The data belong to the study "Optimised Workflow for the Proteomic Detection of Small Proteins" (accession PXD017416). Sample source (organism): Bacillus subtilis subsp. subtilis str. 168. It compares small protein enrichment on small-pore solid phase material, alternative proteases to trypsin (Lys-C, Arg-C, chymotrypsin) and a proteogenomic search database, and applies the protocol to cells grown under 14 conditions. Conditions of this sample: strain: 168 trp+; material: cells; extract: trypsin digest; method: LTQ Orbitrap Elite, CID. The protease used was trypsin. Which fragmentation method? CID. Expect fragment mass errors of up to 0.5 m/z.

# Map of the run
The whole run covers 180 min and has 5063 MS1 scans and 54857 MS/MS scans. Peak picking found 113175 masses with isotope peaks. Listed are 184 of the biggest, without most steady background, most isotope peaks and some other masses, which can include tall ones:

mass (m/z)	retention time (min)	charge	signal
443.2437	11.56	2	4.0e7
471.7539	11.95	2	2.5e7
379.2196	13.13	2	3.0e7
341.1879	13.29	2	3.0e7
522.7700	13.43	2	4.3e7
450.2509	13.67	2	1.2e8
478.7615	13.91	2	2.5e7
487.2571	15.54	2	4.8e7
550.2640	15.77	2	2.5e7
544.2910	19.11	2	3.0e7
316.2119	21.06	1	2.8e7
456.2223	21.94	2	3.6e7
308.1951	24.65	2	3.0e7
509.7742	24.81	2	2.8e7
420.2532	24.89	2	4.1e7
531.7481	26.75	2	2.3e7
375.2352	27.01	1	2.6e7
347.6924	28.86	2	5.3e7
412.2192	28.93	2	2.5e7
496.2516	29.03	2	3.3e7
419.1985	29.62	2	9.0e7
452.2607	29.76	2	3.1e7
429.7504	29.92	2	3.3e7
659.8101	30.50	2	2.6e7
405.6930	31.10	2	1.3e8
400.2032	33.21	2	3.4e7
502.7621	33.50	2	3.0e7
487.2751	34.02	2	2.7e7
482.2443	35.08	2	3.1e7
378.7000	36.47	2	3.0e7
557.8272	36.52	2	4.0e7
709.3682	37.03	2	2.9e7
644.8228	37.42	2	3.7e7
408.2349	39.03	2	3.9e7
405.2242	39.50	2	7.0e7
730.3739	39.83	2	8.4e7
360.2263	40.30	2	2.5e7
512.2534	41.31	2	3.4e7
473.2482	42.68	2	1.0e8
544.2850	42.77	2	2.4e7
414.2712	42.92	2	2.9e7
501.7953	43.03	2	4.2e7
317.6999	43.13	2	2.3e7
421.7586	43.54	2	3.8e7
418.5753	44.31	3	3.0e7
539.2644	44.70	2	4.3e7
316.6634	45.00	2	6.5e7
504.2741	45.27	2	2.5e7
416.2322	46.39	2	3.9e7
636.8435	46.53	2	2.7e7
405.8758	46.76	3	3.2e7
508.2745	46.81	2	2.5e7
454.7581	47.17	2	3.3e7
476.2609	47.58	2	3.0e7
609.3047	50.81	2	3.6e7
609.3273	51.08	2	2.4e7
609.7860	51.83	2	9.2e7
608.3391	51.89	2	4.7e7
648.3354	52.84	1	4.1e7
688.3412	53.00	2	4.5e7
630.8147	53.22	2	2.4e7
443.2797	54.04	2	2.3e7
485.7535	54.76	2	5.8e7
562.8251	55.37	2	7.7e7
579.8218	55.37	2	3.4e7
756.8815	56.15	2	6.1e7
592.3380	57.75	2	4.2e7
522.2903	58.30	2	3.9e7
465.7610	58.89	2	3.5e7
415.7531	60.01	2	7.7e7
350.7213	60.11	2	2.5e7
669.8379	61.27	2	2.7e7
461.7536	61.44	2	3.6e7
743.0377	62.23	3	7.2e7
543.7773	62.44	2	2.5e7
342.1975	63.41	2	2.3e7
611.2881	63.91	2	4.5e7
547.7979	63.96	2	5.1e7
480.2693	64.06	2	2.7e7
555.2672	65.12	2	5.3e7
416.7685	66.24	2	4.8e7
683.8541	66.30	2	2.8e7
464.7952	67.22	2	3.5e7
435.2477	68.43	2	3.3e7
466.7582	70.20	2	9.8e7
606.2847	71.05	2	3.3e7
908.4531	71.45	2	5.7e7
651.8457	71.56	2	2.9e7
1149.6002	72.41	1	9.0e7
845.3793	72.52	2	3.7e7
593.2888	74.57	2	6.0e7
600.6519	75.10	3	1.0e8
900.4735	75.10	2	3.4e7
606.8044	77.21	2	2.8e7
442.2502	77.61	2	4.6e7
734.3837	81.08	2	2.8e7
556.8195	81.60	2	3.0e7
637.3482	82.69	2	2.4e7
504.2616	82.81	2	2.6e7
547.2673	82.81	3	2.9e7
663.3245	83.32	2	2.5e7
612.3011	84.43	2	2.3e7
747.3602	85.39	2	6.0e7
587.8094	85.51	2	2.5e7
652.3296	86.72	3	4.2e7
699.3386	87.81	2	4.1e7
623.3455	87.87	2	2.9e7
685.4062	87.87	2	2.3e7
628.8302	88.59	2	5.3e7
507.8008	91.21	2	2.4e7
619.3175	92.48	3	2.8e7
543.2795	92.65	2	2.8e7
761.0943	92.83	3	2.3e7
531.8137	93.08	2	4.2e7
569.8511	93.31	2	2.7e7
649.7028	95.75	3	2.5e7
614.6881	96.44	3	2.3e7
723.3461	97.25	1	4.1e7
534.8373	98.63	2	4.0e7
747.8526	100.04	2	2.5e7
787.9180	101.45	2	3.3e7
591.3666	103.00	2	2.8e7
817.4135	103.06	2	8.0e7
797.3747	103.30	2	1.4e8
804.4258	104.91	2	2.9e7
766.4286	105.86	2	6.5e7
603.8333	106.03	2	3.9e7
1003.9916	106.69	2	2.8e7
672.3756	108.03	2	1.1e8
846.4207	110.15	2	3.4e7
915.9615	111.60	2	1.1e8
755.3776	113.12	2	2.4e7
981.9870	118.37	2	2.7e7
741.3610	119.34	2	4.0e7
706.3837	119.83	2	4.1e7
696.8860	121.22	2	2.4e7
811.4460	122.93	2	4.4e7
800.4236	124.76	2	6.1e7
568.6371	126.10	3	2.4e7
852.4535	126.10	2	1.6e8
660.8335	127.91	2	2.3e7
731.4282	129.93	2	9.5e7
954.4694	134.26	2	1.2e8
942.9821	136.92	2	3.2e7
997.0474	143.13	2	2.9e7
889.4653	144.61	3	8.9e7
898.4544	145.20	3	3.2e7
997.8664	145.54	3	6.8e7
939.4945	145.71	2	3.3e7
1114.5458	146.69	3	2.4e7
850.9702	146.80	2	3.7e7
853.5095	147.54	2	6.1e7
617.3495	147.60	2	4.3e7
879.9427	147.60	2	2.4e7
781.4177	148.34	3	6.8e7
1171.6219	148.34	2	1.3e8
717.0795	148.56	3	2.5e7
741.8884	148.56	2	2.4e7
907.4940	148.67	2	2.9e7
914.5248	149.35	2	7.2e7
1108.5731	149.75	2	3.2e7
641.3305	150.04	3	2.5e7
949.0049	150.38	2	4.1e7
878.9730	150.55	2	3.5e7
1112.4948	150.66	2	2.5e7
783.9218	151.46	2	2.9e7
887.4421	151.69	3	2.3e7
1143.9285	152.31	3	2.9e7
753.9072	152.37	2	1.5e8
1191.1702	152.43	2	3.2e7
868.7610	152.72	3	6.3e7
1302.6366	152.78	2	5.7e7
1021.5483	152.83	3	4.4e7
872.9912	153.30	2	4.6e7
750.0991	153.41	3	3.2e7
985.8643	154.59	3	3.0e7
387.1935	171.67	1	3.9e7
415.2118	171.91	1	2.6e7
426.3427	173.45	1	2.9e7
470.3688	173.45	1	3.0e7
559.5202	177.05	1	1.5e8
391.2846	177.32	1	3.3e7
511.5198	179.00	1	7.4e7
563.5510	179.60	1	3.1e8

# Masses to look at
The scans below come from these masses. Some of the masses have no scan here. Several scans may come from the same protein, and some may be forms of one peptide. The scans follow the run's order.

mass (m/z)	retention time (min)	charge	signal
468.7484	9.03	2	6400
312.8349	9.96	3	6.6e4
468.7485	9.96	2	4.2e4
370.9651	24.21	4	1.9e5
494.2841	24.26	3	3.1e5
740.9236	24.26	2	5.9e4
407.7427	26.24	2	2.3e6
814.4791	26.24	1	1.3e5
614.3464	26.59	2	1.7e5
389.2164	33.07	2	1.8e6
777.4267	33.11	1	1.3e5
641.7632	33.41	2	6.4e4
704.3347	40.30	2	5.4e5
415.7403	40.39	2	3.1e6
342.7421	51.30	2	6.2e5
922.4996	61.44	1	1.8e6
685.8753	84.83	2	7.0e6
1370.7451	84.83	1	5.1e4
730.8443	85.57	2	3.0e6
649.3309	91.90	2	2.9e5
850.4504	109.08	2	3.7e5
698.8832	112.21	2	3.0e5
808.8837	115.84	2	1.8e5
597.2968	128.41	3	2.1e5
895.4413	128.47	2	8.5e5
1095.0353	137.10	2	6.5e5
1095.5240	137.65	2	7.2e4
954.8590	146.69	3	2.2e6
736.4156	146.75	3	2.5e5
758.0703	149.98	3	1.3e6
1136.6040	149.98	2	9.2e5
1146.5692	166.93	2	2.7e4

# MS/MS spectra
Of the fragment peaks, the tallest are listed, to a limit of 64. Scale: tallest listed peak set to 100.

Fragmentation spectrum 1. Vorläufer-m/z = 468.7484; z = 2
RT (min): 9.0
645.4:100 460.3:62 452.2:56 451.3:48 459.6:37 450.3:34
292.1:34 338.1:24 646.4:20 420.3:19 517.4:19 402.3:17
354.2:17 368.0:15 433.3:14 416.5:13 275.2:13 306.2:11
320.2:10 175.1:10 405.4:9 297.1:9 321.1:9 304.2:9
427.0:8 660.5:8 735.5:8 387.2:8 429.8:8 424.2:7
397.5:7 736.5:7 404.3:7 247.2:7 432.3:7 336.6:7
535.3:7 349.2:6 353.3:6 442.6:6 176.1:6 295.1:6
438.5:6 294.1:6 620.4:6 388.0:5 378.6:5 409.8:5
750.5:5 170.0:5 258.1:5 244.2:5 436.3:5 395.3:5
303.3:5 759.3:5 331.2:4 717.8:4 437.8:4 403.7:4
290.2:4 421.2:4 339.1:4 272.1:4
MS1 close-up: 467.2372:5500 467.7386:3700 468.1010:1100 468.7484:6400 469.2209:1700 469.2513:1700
Ranking:
  YKQDVQR (99%)
Protein: Surfactin synthase subunit 2 (srfAB, Q04747)
What each peak is:
m/z 175.1: y1
m/z 275.2: b2-NH3
m/z 292.1: b2
m/z 303.3: y2
m/z 387.2: y6++
m/z 402.3: y3 or b3-H2O
m/z 420.3: b3
m/z 421.2: b3 iso1
m/z 459.6: precursor-H2O++
m/z 517.4: y4
m/z 535.3: b4
m/z 645.4: y5
m/z 646.4: y5 iso1

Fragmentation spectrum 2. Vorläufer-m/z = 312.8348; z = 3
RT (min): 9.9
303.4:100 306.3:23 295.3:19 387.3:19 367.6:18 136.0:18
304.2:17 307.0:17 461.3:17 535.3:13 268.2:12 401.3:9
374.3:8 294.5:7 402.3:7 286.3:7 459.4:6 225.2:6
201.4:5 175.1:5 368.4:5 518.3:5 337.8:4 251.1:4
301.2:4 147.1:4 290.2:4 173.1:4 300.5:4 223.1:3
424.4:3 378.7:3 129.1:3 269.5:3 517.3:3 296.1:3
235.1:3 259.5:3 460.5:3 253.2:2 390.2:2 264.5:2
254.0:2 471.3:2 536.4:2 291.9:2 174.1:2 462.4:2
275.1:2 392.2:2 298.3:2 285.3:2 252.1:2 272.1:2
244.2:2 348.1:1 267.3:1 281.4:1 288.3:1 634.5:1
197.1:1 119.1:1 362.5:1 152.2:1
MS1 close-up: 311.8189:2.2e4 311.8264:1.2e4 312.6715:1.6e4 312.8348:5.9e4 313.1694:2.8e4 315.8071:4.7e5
Same neutral mass as scan 1, in a different charge state. Recurring here: that scan's b4, y1, y2 and y6++.
Ranking:
  YKQDVQR (99%)
Protein: Surfactin synthase subunit 2 (srfAB, Q04747)
What each peak is:
m/z 136.0: imm Y
m/z 175.1: y1
m/z 268.2: b4++
m/z 303.4: y2
m/z 307.0: precursor-H2O+++
m/z 387.3: y6++
m/z 535.3: b4
m/z 536.4: b4 iso1

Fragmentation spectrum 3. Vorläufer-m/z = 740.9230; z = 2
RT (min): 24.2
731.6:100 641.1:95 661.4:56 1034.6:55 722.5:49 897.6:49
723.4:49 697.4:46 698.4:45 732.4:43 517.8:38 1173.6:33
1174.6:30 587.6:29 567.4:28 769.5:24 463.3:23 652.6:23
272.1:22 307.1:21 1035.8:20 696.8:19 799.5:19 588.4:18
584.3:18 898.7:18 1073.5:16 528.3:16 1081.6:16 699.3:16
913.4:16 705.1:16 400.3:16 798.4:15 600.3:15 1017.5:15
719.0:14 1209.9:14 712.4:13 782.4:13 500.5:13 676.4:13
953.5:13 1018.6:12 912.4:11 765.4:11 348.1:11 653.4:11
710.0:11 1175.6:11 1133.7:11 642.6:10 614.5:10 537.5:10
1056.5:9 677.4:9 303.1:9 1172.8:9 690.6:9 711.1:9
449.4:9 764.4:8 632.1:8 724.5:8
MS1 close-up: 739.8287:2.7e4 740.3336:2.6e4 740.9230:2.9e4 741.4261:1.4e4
Ranking:
  TVFVHQQLQKPR (99%)
Protein: Surfactin synthase subunit 2 (srfAB, Q04747)
What each peak is:
m/z 272.1: y2
m/z 348.1: b3
m/z 400.3: y3
m/z 449.4: y7++
m/z 517.8: y8++
m/z 528.3: y4
m/z 567.4: y9++
m/z 584.3: b5
m/z 641.1: y10++
m/z 690.6: y11++
m/z 712.4: b6
m/z 731.6: precursor-H2O++
m/z 769.5: y6
m/z 897.6: y7
m/z 898.7: y7 iso1
m/z 953.5: b8
m/z 1017.5: y8-NH3
m/z 1018.6: y8-NH3 iso1
m/z 1034.6: y8
m/z 1035.8: y8 iso1
m/z 1081.6: b9
m/z 1133.7: y9

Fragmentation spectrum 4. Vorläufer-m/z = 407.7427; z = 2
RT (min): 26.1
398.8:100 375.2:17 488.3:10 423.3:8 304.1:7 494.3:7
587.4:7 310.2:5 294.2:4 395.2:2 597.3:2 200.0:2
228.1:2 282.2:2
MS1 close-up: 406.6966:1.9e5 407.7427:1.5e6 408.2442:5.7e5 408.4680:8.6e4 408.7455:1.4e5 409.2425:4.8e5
Ranking:
  QVVLAER (99%)
Protein: Surfactin synthase subunit 2 (srfAB, Q04747)
What each peak is:
m/z 228.1: b2
m/z 294.2: y5++
m/z 304.1: y2
m/z 310.2: b3-NH3
m/z 375.2: y3
m/z 398.8: precursor-H2O++
m/z 423.3: b4-NH3
m/z 488.3: y4
m/z 494.3: b5-NH3
m/z 587.4: y5

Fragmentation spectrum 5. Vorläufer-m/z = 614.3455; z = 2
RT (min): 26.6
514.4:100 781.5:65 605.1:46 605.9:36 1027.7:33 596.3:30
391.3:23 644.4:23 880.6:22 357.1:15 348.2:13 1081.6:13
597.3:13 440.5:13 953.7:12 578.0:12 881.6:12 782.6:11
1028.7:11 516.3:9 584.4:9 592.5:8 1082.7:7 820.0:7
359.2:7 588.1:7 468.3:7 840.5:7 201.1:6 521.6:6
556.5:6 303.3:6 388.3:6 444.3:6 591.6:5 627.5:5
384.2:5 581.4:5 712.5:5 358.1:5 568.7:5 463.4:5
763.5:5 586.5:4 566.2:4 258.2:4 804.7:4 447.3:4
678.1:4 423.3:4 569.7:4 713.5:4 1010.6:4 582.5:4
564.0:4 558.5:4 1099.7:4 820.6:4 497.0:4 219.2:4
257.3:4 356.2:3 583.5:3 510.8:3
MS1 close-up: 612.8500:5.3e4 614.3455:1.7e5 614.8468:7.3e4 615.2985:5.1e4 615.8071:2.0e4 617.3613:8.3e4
Relative to scan 3, the neutral mass is about 253.15 Da lighter. The peaks in common include that scan's b3, b5, b6, b8 and b9. Shifted by that mass, divided by the ion's charge: scan 3's y6 to 516.3 (y4 here), y7 to 644.4 (y5 here), y8 to 781.5 (y6 here), y8++ to 391.3 (y6++ here), y9 to 880.6 (y7 here).
Ranking:
  TVFVHQQLQK (99%)
Protein: Surfactin synthase subunit 2 (srfAB, Q04747)
What each peak is:
m/z 201.1: b2
m/z 257.3: y2-H2O
m/z 258.2: y2-NH3
m/z 348.2: b3
m/z 388.3: y3
m/z 391.3: y6++
m/z 447.3: b4
m/z 514.4: y8++
m/z 516.3: y4
m/z 584.4: b5
m/z 605.1: precursor-H2O++
m/z 644.4: y5
m/z 712.5: b6
m/z 781.5: y6
m/z 782.6: y6 iso1
m/z 840.5: b7
m/z 880.6: y7
m/z 881.6: y7 iso1
m/z 953.7: b8
m/z 1010.6: y8-NH3
m/z 1027.7: y8
m/z 1028.7: y8 iso1
m/z 1081.6: b9
m/z 1082.7: b9 iso1

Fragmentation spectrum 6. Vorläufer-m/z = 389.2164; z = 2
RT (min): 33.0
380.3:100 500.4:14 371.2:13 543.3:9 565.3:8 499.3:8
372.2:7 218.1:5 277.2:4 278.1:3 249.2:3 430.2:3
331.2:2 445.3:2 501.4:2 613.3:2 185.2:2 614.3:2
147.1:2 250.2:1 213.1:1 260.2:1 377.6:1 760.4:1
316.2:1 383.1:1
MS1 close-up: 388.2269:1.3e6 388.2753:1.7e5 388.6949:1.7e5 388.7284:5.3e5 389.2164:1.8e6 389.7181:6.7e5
Ranking:
  QGFNLAK (98%)
Protein: Surfactin synthase subunit 2 (srfAB, Q04747)
What each peak is:
m/z 147.1: y1
m/z 218.1: y2
m/z 331.2: y3
m/z 380.3: precursor-H2O++
m/z 430.2: b4-NH3
m/z 445.3: y4
m/z 543.3: b5-NH3

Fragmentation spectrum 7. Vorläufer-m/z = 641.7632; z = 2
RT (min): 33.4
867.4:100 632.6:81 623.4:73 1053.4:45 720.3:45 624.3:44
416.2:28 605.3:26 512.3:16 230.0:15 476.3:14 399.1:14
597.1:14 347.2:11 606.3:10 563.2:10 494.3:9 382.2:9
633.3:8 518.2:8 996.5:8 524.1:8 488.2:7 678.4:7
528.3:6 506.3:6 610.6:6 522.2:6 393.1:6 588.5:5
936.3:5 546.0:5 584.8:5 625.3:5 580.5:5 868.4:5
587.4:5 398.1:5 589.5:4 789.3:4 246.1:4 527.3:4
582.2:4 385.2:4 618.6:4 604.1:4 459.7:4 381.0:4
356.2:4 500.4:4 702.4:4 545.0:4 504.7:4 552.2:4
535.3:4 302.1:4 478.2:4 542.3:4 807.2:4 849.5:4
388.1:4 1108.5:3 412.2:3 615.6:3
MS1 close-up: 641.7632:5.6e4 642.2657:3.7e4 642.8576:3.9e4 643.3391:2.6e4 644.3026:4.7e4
Ranking:
  NDGEFDEETAR (99%)
Protein: HTH-type transcriptional regulator ImmR (immR, P96631)
What each peak is:
m/z 230.0: b2
m/z 246.1: y2
m/z 347.2: y3
m/z 388.1: a4
m/z 398.1: b4-H2O
m/z 399.1: b4-NH3
m/z 416.2: b4
m/z 476.3: y4
m/z 527.3: y9++
m/z 563.2: b5
m/z 584.8: y10++
m/z 605.3: y5
m/z 606.3: y5 iso1
m/z 632.6: precursor-H2O++
m/z 678.4: b6
m/z 702.4: y6-H2O
m/z 720.3: y6
m/z 789.3: b7-H2O
m/z 807.2: b7
m/z 849.5: y7-H2O
m/z 867.4: y7
m/z 868.4: y7 iso1
m/z 936.3: b8
m/z 996.5: y8
m/z 1053.4: y9
m/z 1108.5: b10

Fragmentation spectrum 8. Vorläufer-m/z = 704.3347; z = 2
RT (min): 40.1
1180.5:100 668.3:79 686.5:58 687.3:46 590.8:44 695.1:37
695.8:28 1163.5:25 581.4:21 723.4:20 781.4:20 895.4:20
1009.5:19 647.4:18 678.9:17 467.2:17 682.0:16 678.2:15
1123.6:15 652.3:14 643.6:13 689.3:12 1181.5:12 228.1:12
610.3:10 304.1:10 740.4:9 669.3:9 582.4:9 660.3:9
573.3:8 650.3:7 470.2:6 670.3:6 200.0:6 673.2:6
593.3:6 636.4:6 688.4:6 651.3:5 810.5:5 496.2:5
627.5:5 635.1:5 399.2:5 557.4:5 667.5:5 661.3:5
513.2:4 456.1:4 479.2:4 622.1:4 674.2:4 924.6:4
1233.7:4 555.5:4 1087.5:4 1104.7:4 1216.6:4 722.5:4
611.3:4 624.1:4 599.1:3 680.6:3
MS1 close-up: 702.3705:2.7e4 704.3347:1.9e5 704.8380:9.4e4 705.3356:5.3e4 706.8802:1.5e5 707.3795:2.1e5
Ranking:
  NIGNNNLSNYER (99%)
Protein: HTH-type transcriptional regulator ImmR (immR, P96631)
What each peak is:
m/z 228.1: b2
m/z 304.1: y2
m/z 399.2: b4
m/z 467.2: y3
m/z 496.2: b5-NH3
m/z 513.2: b5
m/z 581.4: y4
m/z 582.4: y4 iso1
m/z 590.8: y10++
m/z 610.3: b6-NH3
m/z 611.3: b6-NH3 iso1
m/z 647.4: y11++
m/z 650.3: y5-H2O
m/z 668.3: y5
m/z 669.3: y5 iso1
m/z 695.1: precursor-H2O++
m/z 722.5: b7-H2O
m/z 723.4: b7-NH3
m/z 740.4: b7
m/z 781.4: y6
m/z 810.5: b8-NH3
m/z 895.4: y7
m/z 924.6: b9-NH3
m/z 1009.5: y8
m/z 1087.5: b10-NH3
m/z 1104.7: b10
m/z 1123.6: y9
m/z 1163.5: y10-NH3
m/z 1180.5: y10
m/z 1181.5: y10 iso1
m/z 1216.6: b11-NH3
m/z 1233.7: b11

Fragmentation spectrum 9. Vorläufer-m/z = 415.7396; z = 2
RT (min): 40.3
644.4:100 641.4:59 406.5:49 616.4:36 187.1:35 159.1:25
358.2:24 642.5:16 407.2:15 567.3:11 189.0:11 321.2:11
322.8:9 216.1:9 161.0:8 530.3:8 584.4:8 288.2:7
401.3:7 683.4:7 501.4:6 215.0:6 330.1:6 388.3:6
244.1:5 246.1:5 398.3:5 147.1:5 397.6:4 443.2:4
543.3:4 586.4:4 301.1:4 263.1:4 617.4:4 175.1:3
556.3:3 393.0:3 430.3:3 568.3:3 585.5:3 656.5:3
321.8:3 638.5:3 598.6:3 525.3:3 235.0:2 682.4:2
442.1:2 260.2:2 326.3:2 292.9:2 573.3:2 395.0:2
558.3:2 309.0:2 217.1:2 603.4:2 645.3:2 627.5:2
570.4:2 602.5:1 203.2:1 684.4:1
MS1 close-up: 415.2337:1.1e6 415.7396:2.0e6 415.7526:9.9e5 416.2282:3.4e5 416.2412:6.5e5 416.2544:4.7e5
Ranking:
  SVNELIR (75%)
Protein: Surfactin synthase subunit 2 (srfAB, Q04747), if the peptide is right
What each peak is:
m/z 159.1: a2
m/z 175.1: y1
m/z 187.1: b2
m/z 288.2: y2
m/z 301.1: b3
m/z 322.8: y5++
m/z 401.3: y3
m/z 406.5: precursor-H2O++
m/z 430.3: b4
m/z 525.3: b5-H2O
m/z 530.3: y4
m/z 543.3: b5
m/z 644.4: y5
m/z 645.3: y5 iso1
m/z 656.5: b6

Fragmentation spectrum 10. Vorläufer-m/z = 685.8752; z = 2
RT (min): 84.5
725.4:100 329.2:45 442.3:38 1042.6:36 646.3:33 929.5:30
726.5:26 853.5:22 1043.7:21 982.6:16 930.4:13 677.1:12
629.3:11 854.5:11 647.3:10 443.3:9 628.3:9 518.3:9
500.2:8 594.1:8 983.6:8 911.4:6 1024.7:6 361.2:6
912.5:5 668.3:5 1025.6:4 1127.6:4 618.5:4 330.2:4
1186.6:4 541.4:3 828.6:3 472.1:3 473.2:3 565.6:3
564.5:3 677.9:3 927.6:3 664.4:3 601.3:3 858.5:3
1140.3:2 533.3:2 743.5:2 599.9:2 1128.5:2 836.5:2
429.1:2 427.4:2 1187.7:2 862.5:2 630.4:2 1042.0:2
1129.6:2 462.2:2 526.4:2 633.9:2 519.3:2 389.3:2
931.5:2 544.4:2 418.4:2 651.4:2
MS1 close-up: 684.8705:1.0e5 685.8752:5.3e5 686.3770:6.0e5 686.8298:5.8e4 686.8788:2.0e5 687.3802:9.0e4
Ranking:
  LAGFEQPSVLPGR (99%)
Protein: Surfactin synthase subunit 2 (srfAB, Q04747)
What each peak is:
m/z 329.2: y3
m/z 361.2: a4
m/z 427.4: y8++
m/z 442.3: y4
m/z 443.3: y4 iso1
m/z 500.2: b5-H2O
m/z 518.3: b5
m/z 519.3: b5 iso1
m/z 541.4: y5
m/z 628.3: y6
m/z 629.3: b6-NH3 or y12++
m/z 646.3: b6
m/z 647.3: b6 iso1
m/z 677.1: precursor-H2O++
m/z 725.4: y7
m/z 726.5: y7 iso1
m/z 743.5: b7
m/z 836.5: y8-NH3
m/z 853.5: y8
m/z 854.5: y8 iso1
m/z 911.4: b9-H2O
m/z 929.5: b9
m/z 930.4: b9 iso1
m/z 982.6: y9
m/z 983.6: y9 iso1
m/z 1024.7: b10-H2O
m/z 1042.6: b10
m/z 1043.7: b10 iso1
m/z 1186.6: y11
m/z 1187.7: y11 iso1

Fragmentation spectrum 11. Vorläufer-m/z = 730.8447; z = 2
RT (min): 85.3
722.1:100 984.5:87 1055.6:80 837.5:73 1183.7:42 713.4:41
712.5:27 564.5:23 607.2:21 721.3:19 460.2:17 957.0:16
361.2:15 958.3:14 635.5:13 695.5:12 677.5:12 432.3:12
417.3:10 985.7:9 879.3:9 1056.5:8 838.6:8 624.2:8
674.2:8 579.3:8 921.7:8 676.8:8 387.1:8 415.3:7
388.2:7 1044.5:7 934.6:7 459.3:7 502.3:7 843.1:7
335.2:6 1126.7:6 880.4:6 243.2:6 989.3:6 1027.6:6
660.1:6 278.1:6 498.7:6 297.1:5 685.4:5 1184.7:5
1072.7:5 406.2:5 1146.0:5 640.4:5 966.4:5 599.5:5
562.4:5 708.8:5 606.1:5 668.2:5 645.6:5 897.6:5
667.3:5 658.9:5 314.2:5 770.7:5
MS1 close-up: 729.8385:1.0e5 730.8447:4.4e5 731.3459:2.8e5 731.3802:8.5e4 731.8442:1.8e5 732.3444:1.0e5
Ranking:
  YNGAAFDSAFIER (99%)
Protein: Surfactin synthase subunit 2 (srfAB, Q04747)
What each peak is:
m/z 278.1: b2
m/z 335.2: b3
m/z 406.2: b4
m/z 417.3: y3
m/z 459.3: b5-H2O
m/z 460.2: b5-NH3
m/z 564.5: y4
m/z 607.2: b6-NH3
m/z 635.5: y5
m/z 722.1: precursor-H2O++
m/z 837.5: y7
m/z 838.6: y7 iso1
m/z 897.6: b9
m/z 984.5: y8
m/z 985.7: y8 iso1
m/z 1027.6: b10-NH3
m/z 1044.5: b10
m/z 1055.6: y9
m/z 1056.5: y9 iso1
m/z 1126.7: y10
m/z 1183.7: y11
m/z 1184.7: y11 iso1

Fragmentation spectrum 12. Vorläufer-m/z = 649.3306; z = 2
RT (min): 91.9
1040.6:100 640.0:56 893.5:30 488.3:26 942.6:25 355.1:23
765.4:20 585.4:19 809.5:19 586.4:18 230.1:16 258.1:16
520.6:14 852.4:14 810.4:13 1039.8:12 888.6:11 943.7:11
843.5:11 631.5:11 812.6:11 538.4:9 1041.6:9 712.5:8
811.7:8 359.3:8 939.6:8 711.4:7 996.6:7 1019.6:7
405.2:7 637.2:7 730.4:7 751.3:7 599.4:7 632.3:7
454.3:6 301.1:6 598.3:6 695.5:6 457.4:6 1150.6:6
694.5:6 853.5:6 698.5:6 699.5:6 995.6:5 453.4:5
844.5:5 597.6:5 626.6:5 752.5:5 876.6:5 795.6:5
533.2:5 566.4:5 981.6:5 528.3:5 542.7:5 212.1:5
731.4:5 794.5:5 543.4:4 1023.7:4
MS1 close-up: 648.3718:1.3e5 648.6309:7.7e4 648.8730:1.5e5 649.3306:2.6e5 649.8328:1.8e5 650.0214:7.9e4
Ranking:
  [Carbamidomethyl]-SLFQNYEALR (60%)
Protein: Surfactin synthase subunit 2 (srfAB, Q04747), if the peptide is right
What each peak is:
m/z 230.1: a2
m/z 258.1: b2
m/z 359.3: y3
m/z 405.2: b3
m/z 488.3: y4
m/z 533.2: b4
m/z 640.0: precursor-H2O++
m/z 765.4: y6
m/z 810.4: b6
m/z 893.5: y7
m/z 939.6: b7
m/z 1040.6: y8
m/z 1041.6: y8 iso1

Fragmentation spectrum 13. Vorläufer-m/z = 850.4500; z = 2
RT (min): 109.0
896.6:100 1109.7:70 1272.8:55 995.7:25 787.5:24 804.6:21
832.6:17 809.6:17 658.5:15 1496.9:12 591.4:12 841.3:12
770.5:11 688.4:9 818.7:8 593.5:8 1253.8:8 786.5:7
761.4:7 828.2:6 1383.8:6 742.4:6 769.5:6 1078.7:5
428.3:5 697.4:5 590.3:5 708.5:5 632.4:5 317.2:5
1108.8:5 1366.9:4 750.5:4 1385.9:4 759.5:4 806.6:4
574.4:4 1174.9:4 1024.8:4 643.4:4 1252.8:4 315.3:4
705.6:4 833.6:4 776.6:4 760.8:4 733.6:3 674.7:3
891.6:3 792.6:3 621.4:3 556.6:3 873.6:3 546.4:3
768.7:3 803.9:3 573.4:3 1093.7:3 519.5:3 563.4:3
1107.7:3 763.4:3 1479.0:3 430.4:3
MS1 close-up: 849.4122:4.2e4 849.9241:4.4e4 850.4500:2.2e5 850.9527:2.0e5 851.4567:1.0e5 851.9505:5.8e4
Ranking:
  LSNLYNVSTDYLLGK (99%)
Protein: HTH-type transcriptional regulator ImmR (immR, P96631)
What each peak is:
m/z 315.3: b3
m/z 317.2: y3
m/z 428.3: b4
m/z 430.4: y4
m/z 563.4: a5
m/z 573.4: b5-H2O
m/z 574.4: b5-NH3
m/z 591.4: b5
m/z 593.5: y5
m/z 688.4: b6-NH3
m/z 705.6: b6
m/z 708.5: y6
m/z 750.5: y13++
m/z 776.6: a7
m/z 786.5: b7-H2O
m/z 787.5: b7-NH3
m/z 792.6: y7-NH3
m/z 804.6: b7
m/z 809.6: y7
m/z 841.3: precursor-H2O++
m/z 873.6: b8-H2O
m/z 891.6: b8
m/z 896.6: y8
m/z 995.7: y9
m/z 1107.7: b10
m/z 1109.7: y10
m/z 1252.8: b11-H2O
m/z 1253.8: b11-NH3
m/z 1272.8: y11
m/z 1366.9: b12-NH3
m/z 1383.8: b12
m/z 1385.9: y12
m/z 1496.9: b13

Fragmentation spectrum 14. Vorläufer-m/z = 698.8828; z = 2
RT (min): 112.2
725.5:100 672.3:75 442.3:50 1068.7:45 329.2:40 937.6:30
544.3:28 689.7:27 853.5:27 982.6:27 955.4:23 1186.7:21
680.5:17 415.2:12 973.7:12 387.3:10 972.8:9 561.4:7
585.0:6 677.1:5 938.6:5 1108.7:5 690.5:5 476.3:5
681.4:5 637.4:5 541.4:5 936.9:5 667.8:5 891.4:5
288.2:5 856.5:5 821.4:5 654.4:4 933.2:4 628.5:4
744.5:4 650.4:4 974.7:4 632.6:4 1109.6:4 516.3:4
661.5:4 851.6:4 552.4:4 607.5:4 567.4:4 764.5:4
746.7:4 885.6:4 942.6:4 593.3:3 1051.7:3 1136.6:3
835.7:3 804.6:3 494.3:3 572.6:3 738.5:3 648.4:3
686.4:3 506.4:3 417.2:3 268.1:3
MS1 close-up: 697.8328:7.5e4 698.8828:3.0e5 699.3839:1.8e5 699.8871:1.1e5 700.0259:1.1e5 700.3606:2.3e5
Against scan 10, the neutral mass is about 26.02 Da heavier. Recurring here: scan 10's y3, y4, y5, y6, y7, y8, y9 and y11. Moved by the same mass: that scan's b5 to 544.3, b6 to 672.3, b9 to 955.4, b10 to 1068.7.
Ranking:
  [Delta:H(2)C(2)]-LAGFEQPSVLPGR (90%)
Protein: Surfactin synthase subunit 2 (srfAB, Q04747)
What each peak is:
m/z 268.1: b3
m/z 329.2: y3
m/z 387.3: a4
m/z 415.2: b4
m/z 442.3: y4
m/z 516.3: a5
m/z 541.4: y5
m/z 544.3: b5
m/z 628.5: y6
m/z 654.4: b6-H2O
m/z 672.3: b6
m/z 689.7: precursor-H2O++
m/z 725.5: y7
m/z 853.5: y8
m/z 856.5: b8
m/z 937.6: b9-H2O
m/z 938.6: b9-H2O iso1
m/z 955.4: b9
m/z 982.6: y9
m/z 1068.7: b10
m/z 1186.7: y11

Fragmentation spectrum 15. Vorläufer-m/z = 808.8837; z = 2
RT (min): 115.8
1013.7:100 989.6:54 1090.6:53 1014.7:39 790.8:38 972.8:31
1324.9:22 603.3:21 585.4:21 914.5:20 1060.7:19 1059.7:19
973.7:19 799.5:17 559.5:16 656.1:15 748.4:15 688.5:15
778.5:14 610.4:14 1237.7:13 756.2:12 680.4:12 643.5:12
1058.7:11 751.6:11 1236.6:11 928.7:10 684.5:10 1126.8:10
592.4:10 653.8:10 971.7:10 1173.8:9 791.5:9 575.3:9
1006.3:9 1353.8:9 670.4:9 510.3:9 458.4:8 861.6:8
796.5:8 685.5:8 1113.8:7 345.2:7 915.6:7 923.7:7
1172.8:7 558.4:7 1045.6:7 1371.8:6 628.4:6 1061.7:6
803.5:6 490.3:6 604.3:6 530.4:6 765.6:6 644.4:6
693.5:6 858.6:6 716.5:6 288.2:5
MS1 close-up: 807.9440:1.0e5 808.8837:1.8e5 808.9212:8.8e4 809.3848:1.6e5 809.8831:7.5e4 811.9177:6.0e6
Ranking:
  EYSFTWDETLVAR (99%)
Protein: Surfactin synthase subunit 2 (srfAB, Q04747)
What each peak is:
m/z 345.2: y3
m/z 458.4: y4
m/z 559.5: y5
m/z 610.4: b5-H2O
m/z 628.4: b5
m/z 688.5: y6
m/z 796.5: b6-H2O
m/z 803.5: y7
m/z 989.6: y8
m/z 1090.6: y9
m/z 1237.7: y10
m/z 1324.9: y11
m/z 1371.8: b11

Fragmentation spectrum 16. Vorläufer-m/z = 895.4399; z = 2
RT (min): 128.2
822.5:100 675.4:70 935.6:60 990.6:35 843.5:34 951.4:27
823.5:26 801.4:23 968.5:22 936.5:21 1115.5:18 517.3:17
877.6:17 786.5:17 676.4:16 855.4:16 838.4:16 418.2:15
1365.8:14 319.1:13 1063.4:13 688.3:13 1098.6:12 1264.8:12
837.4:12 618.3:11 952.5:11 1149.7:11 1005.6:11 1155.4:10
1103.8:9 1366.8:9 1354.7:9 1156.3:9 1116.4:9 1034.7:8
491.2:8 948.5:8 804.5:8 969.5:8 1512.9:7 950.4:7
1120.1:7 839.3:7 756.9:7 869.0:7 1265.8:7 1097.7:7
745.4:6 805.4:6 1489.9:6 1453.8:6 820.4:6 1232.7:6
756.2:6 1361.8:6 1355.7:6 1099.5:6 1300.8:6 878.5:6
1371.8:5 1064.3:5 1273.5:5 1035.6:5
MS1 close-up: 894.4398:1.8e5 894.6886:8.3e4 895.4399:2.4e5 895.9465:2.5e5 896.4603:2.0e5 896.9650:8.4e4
Ranking:
  YNFTDDVIFGTVVSGR (99%)
Protein: Surfactin synthase subunit 2 (srfAB, Q04747)
What each peak is:
m/z 319.1: y3
m/z 418.2: y4
m/z 517.3: y5
m/z 618.3: y6
m/z 675.4: y7
m/z 676.4: y7 iso1
m/z 756.2: b6
m/z 756.9: y14++
m/z 804.5: y8-H2O
m/z 822.5: y8
m/z 823.5: y8 iso1
m/z 837.4: b7-H2O
m/z 838.4: b7-NH3
m/z 839.3: b7-NH3 iso1
m/z 855.4: b7
m/z 935.6: y9
m/z 936.5: y9 iso1
m/z 950.4: b8-H2O
m/z 951.4: b8-NH3
m/z 952.5: b8-NH3 iso1
m/z 968.5: b8
m/z 969.5: b8 iso1
m/z 1034.7: y10
m/z 1035.6: y10 iso1
m/z 1097.7: b9-H2O
m/z 1098.6: b9-NH3
m/z 1099.5: b9-NH3 iso1
m/z 1115.5: b9
m/z 1116.4: b9 iso1
m/z 1149.7: y11
m/z 1155.4: b10-NH3
m/z 1156.3: b10-NH3 iso1
m/z 1264.8: y12
m/z 1265.8: y12 iso1
m/z 1273.5: b11
m/z 1354.7: b12-H2O
m/z 1365.8: y13
m/z 1366.8: y13 iso1
m/z 1453.8: b13-H2O
m/z 1512.9: y14

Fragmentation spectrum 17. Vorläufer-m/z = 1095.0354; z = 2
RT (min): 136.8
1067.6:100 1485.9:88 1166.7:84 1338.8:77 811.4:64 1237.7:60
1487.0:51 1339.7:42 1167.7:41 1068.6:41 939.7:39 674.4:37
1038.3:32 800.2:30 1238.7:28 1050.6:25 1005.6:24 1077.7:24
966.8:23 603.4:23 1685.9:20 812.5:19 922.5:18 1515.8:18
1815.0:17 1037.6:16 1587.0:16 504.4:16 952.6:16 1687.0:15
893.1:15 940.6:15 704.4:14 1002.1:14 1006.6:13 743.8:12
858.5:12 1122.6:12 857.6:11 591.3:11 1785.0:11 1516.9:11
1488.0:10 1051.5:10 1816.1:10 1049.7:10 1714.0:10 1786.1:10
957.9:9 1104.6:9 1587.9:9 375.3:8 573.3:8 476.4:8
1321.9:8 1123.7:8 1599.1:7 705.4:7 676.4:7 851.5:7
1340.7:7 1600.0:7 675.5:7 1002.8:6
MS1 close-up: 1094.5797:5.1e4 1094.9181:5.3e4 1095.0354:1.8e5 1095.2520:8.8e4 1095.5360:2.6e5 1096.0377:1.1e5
Ranking:
  DAAFADIFTAVQQHAVEAER (99%)
Protein: Surfactin synthase subunit 2 (srfAB, Q04747)
What each peak is:
m/z 375.3: y3
m/z 476.4: b5
m/z 504.4: y4
m/z 573.3: b6-H2O
m/z 591.3: b6
m/z 603.4: y5
m/z 674.4: y6
m/z 675.5: y6 iso1
m/z 676.4: a7
m/z 704.4: b7
m/z 705.4: b7 iso1
m/z 743.8: y13++
m/z 800.2: y14++
m/z 811.4: y7
m/z 812.5: y7 iso1
m/z 851.5: b8
m/z 857.6: y15++
m/z 893.1: y16++
m/z 922.5: y8-NH3
m/z 939.7: y8
m/z 940.6: y8 iso1
m/z 952.6: b9
m/z 966.8: y17++
m/z 1002.1: y18++
m/z 1005.6: b10-H2O
m/z 1006.6: b10-H2O iso1
m/z 1037.6: y19++
m/z 1049.7: y9-H2O
m/z 1050.6: y9-NH3
m/z 1051.5: y9-NH3 iso1
m/z 1067.6: y9
m/z 1068.6: y9 iso1
m/z 1104.6: b11-H2O
m/z 1122.6: b11
m/z 1123.7: b11 iso1
m/z 1166.7: y10
m/z 1167.7: y10 iso1
m/z 1237.7: y11
m/z 1238.7: y11 iso1
m/z 1338.8: y12
m/z 1339.7: y12 iso1
m/z 1485.9: y13
m/z 1487.0: y13 iso1
m/z 1515.8: b14
m/z 1516.9: b14 iso1
m/z 1587.0: b15
m/z 1587.9: b15 iso1
m/z 1599.1: y14
m/z 1600.0: y14 iso1
m/z 1685.9: b16
m/z 1687.0: b16 iso1
m/z 1714.0: y15
m/z 1785.0: y16
m/z 1786.1: y16 iso1
m/z 1815.0: b17
m/z 1816.1: b17 iso1

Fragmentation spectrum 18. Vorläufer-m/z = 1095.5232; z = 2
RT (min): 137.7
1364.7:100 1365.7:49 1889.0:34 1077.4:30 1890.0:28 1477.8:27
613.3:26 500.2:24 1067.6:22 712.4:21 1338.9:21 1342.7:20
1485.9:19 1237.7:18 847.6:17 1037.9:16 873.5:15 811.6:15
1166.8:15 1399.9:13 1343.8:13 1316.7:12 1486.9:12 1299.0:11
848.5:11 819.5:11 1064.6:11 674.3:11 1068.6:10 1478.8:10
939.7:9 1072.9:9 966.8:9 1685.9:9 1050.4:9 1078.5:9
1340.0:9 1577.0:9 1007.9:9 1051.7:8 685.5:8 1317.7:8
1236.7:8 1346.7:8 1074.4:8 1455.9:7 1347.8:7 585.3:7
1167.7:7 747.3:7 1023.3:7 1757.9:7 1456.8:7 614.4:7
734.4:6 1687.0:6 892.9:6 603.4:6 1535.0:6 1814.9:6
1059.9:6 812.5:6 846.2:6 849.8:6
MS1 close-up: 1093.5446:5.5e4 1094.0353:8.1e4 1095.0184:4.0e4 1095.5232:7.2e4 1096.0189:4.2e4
Ranking:
  DAAFADIFTAVQQHAVEAER picked at isotope +1 (75%)
Protein: Surfactin synthase subunit 2 (srfAB, Q04747), if the peptide is right
What each peak is:
m/z 585.3: y5-H2O
m/z 603.4: y5
m/z 811.6: y7
m/z 812.5: y7 iso1
m/z 939.7: y8
m/z 966.8: y17++
m/z 1037.9: y19++
m/z 1067.6: y9
m/z 1068.6: y9 iso1
m/z 1166.8: y10
m/z 1167.7: y10 iso1
m/z 1237.7: y11
m/z 1338.9: y12
m/z 1340.0: y12 iso1
m/z 1485.9: y13
m/z 1486.9: y13 iso1
m/z 1685.9: b16
m/z 1687.0: b16 iso1
m/z 1814.9: b17

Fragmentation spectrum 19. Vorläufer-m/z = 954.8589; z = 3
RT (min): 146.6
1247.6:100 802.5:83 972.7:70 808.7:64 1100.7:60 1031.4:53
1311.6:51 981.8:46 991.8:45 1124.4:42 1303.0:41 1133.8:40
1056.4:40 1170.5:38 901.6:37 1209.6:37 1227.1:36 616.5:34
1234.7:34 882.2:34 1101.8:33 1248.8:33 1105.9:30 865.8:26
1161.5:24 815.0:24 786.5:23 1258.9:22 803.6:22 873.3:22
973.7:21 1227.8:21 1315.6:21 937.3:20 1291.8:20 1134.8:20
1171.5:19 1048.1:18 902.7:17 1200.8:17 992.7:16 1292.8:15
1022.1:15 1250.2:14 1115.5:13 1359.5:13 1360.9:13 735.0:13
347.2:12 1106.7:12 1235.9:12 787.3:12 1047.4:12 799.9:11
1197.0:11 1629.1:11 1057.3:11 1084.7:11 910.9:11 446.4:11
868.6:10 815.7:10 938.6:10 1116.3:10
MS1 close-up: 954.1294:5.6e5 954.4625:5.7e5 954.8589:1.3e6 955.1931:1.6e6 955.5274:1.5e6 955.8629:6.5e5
Ranking:
  IQQTANLHQVTGPNLFQAVWGIVLSK (99%)
Protein: Surfactin synthase subunit 2 (srfAB, Q04747)
What each peak is:
m/z 347.2: y3
m/z 446.4: y4
m/z 616.5: y6
m/z 786.5: y14++
m/z 802.5: y7
m/z 803.6: y7 iso1
m/z 808.7: b15++
m/z 815.0: y15++
m/z 865.8: y16++
m/z 882.2: b16++
m/z 901.6: y8
m/z 902.7: y8 iso1
m/z 972.7: y9
m/z 973.7: y9 iso1
m/z 981.8: b18++
m/z 1022.1: b19-H2O++
m/z 1031.4: b19++
m/z 1048.1: y19++
m/z 1100.7: y10
m/z 1101.8: y10 iso1
m/z 1124.4: b20++
m/z 1133.8: b10
m/z 1134.8: b10 iso1
m/z 1161.5: y21++
m/z 1197.0: y22++
m/z 1209.6: b22++
m/z 1234.7: b11
m/z 1235.9: b11 iso1
m/z 1247.6: y11 or y23++
m/z 1258.9: b23++
m/z 1291.8: b12
m/z 1292.8: b12 iso1
m/z 1311.6: y24++
m/z 1315.6: b24++
m/z 1360.9: y12
m/z 1629.1: y15

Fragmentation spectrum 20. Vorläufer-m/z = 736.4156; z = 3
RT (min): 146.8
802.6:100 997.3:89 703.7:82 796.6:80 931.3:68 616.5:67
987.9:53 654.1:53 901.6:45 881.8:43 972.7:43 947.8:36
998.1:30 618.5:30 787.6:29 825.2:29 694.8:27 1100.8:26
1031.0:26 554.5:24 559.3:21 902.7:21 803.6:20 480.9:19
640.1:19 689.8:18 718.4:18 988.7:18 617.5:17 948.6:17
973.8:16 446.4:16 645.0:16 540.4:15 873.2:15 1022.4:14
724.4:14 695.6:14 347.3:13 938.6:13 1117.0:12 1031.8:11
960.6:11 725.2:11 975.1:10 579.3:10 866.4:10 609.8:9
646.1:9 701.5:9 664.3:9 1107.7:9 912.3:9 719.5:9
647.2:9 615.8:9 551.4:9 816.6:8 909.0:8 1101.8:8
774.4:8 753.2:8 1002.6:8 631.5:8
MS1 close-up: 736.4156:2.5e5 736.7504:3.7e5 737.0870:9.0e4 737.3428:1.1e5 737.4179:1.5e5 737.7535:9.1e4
Relative to scan 19, the neutral mass is about 655.33 Da lighter. The peaks in common include that scan's y3, y4, y6, y7, y8, y9 and y10. Moved by the same mass, divided by the ion's charge: that scan's b15++ to 480.9 (b9++ here), b16++ to 554.5 (b10++ here), b18++ to 654.1 (b12++ here), b19++ to 703.7 (b13++ here), b20++ to 796.6 (b14++ here).
Ranking:
  LHQVTGPNLFQAVWGIVLSK (99%)
Protein: Surfactin synthase subunit 2 (srfAB, Q04747)
What each peak is:
m/z 347.3: y3
m/z 446.4: y4
m/z 480.9: b9++
m/z 554.5: b10++
m/z 616.5: y6
m/z 617.5: y6 iso1
m/z 618.5: b11++
m/z 645.0: b12-H2O++
m/z 654.1: b12++
m/z 703.7: b13++
m/z 787.6: b14-H2O++
m/z 796.6: b14++
m/z 802.6: y7
m/z 803.6: y7 iso1
m/z 825.2: b15++
m/z 881.8: b16++
m/z 901.6: y8
m/z 902.7: y8 iso1
m/z 931.3: b17++
m/z 960.6: b9
m/z 972.7: y9
m/z 973.8: y9 iso1
m/z 987.9: b18++
m/z 1100.8: y10
m/z 1101.8: y10 iso1
m/z 1107.7: b10

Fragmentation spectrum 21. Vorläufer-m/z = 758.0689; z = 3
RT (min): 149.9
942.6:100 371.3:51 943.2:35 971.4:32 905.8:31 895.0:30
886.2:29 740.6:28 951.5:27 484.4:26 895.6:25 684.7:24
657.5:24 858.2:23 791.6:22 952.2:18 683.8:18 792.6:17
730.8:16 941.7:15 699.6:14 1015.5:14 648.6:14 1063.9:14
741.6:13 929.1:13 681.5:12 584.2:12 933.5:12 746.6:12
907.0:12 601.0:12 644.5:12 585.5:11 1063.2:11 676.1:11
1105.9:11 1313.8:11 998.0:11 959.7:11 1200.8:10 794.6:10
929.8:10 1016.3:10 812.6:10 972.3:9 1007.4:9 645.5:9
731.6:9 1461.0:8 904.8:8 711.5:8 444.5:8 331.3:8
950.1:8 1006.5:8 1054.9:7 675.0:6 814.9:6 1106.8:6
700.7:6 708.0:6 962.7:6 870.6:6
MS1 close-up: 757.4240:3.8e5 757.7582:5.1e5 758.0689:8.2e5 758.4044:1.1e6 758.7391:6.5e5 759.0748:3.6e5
Ranking:
  PSEINGIETMAGLFINTIPVR (99%)
Protein: Surfactin synthase subunit 2 (srfAB, Q04747)
What each peak is:
m/z 371.3: y3
m/z 484.4: y4
m/z 585.5: y5
m/z 601.0: y11++ or b12++
m/z 648.6: b13-H2O++
m/z 657.5: b13++ or y12-H2O++
m/z 681.5: y6-H2O
m/z 699.6: y6
m/z 700.7: y6 iso1
m/z 708.0: y13-H2O++
m/z 711.5: b7
m/z 794.6: y7-H2O
m/z 812.6: y7
m/z 886.2: b17-H2O++
m/z 895.0: b17++
m/z 941.7: b9 or y8-H2O
m/z 942.6: b18-H2O++
m/z 951.5: b18++
m/z 959.7: y8
m/z 971.4: y18-H2O++
m/z 1054.9: y9-H2O
m/z 1200.8: y11 or b12
m/z 1313.8: b13

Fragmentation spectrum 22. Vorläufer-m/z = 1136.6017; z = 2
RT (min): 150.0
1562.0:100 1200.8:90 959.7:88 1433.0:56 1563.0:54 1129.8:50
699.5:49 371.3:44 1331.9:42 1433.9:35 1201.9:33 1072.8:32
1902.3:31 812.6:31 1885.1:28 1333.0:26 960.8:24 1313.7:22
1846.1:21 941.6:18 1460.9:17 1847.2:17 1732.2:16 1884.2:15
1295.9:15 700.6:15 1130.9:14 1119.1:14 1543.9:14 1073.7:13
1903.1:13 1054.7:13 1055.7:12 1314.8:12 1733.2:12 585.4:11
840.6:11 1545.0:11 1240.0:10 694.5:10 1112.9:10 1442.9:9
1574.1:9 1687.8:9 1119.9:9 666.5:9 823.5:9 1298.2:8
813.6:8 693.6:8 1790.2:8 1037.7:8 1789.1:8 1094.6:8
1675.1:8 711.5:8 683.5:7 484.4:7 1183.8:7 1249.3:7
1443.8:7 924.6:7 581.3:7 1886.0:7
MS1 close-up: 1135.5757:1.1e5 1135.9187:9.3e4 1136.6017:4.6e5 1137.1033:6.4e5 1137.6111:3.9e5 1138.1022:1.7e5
Same neutral mass as scan 21, in a different charge state and at about the same time. The peaks in common include that scan's b7, b13, y3, y4, y5, y6, y7 and y8.
Ranking:
  PSEINGIETMAGLFINTIPVR (99%)
Protein: Surfactin synthase subunit 2 (srfAB, Q04747)
What each peak is:
m/z 371.3: y3
m/z 484.4: y4
m/z 581.3: b6-NH3
m/z 585.4: y5
m/z 666.5: y12++
m/z 683.5: a7
m/z 693.6: b7-H2O
m/z 694.5: b7-NH3
m/z 699.5: y6
m/z 700.6: y6 iso1
m/z 711.5: b7
m/z 812.6: y7
m/z 813.6: y7 iso1
m/z 823.5: b8-NH3
m/z 840.6: b8
m/z 924.6: b9-NH3
m/z 941.6: b9
m/z 959.7: y8
m/z 960.8: y8 iso1
m/z 1054.7: b10-H2O
m/z 1072.8: y9
m/z 1073.7: y9 iso1
m/z 1112.9: y10-NH3
m/z 1129.8: y10
m/z 1130.9: y10 iso1
m/z 1200.8: y11
m/z 1201.9: y11 iso1
m/z 1313.7: b13
m/z 1314.8: b13 iso1
m/z 1331.9: y12
m/z 1333.0: y12 iso1
m/z 1433.0: y13
m/z 1433.9: y13 iso1
m/z 1442.9: b14-H2O
m/z 1460.9: b14
m/z 1543.9: y14-H2O
m/z 1545.0: y14-H2O iso1
m/z 1562.0: y14
m/z 1563.0: y14 iso1
m/z 1675.1: y15
m/z 1732.2: y16
m/z 1733.2: y16 iso1
m/z 1789.1: b17
m/z 1790.2: b17 iso1
m/z 1846.1: y17
m/z 1847.2: y17 iso1
m/z 1885.1: b18-NH3
m/z 1886.0: b18-NH3 iso1
m/z 1902.3: b18
m/z 1903.1: b18 iso1

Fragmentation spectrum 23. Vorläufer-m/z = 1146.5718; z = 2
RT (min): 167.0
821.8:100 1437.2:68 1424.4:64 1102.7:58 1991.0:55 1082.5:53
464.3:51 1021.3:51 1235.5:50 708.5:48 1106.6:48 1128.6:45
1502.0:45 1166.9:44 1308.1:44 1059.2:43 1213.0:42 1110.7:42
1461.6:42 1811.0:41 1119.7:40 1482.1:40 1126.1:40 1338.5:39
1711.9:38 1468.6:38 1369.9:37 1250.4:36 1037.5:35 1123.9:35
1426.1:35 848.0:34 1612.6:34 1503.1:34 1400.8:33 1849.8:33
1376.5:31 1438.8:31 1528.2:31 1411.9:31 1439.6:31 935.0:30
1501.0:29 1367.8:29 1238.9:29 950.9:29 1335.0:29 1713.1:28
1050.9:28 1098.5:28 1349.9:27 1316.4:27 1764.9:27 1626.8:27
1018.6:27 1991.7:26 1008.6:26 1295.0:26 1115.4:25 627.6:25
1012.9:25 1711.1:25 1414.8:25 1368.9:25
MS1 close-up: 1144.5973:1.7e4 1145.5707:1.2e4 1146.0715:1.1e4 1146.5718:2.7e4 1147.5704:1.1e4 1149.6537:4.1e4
Ranking:
  VESAFEQTSFDFNLIVYPGK picked at isotope +1 (20%)
  VESAFEQTSFDFN[Deamidated]LIVYPGK (10%)
Protein: Surfactin synthase subunit 2 (srfAB, Q04747), if the peptide is right
What each peak is, assuming the first:
m/z 464.3: y4
m/z 1050.9: y9
m/z 1098.5: a10
m/z 1501.0: y13
m/z 1991.0: b17

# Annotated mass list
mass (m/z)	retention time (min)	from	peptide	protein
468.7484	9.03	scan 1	YKQDVQR	srfAB
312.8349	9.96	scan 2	YKQDVQR	srfAB
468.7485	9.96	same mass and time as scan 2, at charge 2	YKQDVQR	srfAB
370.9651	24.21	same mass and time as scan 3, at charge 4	TVFVHQQLQKPR	srfAB
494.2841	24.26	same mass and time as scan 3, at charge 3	TVFVHQQLQKPR	srfAB
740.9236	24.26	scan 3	TVFVHQQLQKPR	srfAB
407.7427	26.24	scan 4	QVVLAER	srfAB
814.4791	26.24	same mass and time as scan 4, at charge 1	QVVLAER	srfAB
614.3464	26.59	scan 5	TVFVHQQLQK	srfAB
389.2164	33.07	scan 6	QGFNLAK	srfAB
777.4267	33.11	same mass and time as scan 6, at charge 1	QGFNLAK	srfAB
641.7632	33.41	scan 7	NDGEFDEETAR	immR
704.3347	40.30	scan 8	NIGNNNLSNYER	immR
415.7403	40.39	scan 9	SVNELIR (uncertain)	srfAB, if the peptide is right
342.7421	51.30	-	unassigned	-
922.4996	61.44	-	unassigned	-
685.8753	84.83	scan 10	LAGFEQPSVLPGR	srfAB
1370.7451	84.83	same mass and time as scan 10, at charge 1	LAGFEQPSVLPGR	srfAB
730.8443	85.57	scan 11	YNGAAFDSAFIER	srfAB
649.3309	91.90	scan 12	[Carbamidomethyl]-SLFQNYEALR (uncertain)	srfAB, if the peptide is right
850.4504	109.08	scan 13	LSNLYNVSTDYLLGK	immR
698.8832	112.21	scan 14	[Delta:H(2)C(2)]-LAGFEQPSVLPGR	srfAB
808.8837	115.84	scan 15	EYSFTWDETLVAR	srfAB
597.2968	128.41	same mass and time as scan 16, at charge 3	YNFTDDVIFGTVVSGR	srfAB
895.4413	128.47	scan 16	YNFTDDVIFGTVVSGR	srfAB
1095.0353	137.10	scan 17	DAAFADIFTAVQQHAVEAER	srfAB
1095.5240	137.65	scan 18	DAAFADIFTAVQQHAVEAER picked at isotope +1 (uncertain)	srfAB, if the peptide is right
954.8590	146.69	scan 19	IQQTANLHQVTGPNLFQAVWGIVLSK	srfAB
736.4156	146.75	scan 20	LHQVTGPNLFQAVWGIVLSK	srfAB
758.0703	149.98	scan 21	PSEINGIETMAGLFINTIPVR	srfAB
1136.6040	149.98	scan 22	PSEINGIETMAGLFINTIPVR	srfAB
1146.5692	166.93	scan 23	VESAFEQTSFDFNLIVYPGK picked at isotope +1 (only a guess)	srfAB, if the peptide is right

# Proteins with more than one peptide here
- Scans 1, 2, 3, 4, 5, 6, 10, 11, 14, 15, 16, 17, 19, 20, 21 and 22: 13 peptides of Surfactin synthase subunit 2 (srfAB, Q04747). These scans cover residues 65-83, 107-120, 203-215, 227-302, 308-327 and 404-416 of its 3583 residues. Scans 9, 12, 18 and 23 may belong here too.
- Scans 7, 8 and 13: 3 peptides of HTH-type transcriptional regulator ImmR (immR, P96631). These scans cover residues 26-37, 50-64 and 97-107 of its 127 residues.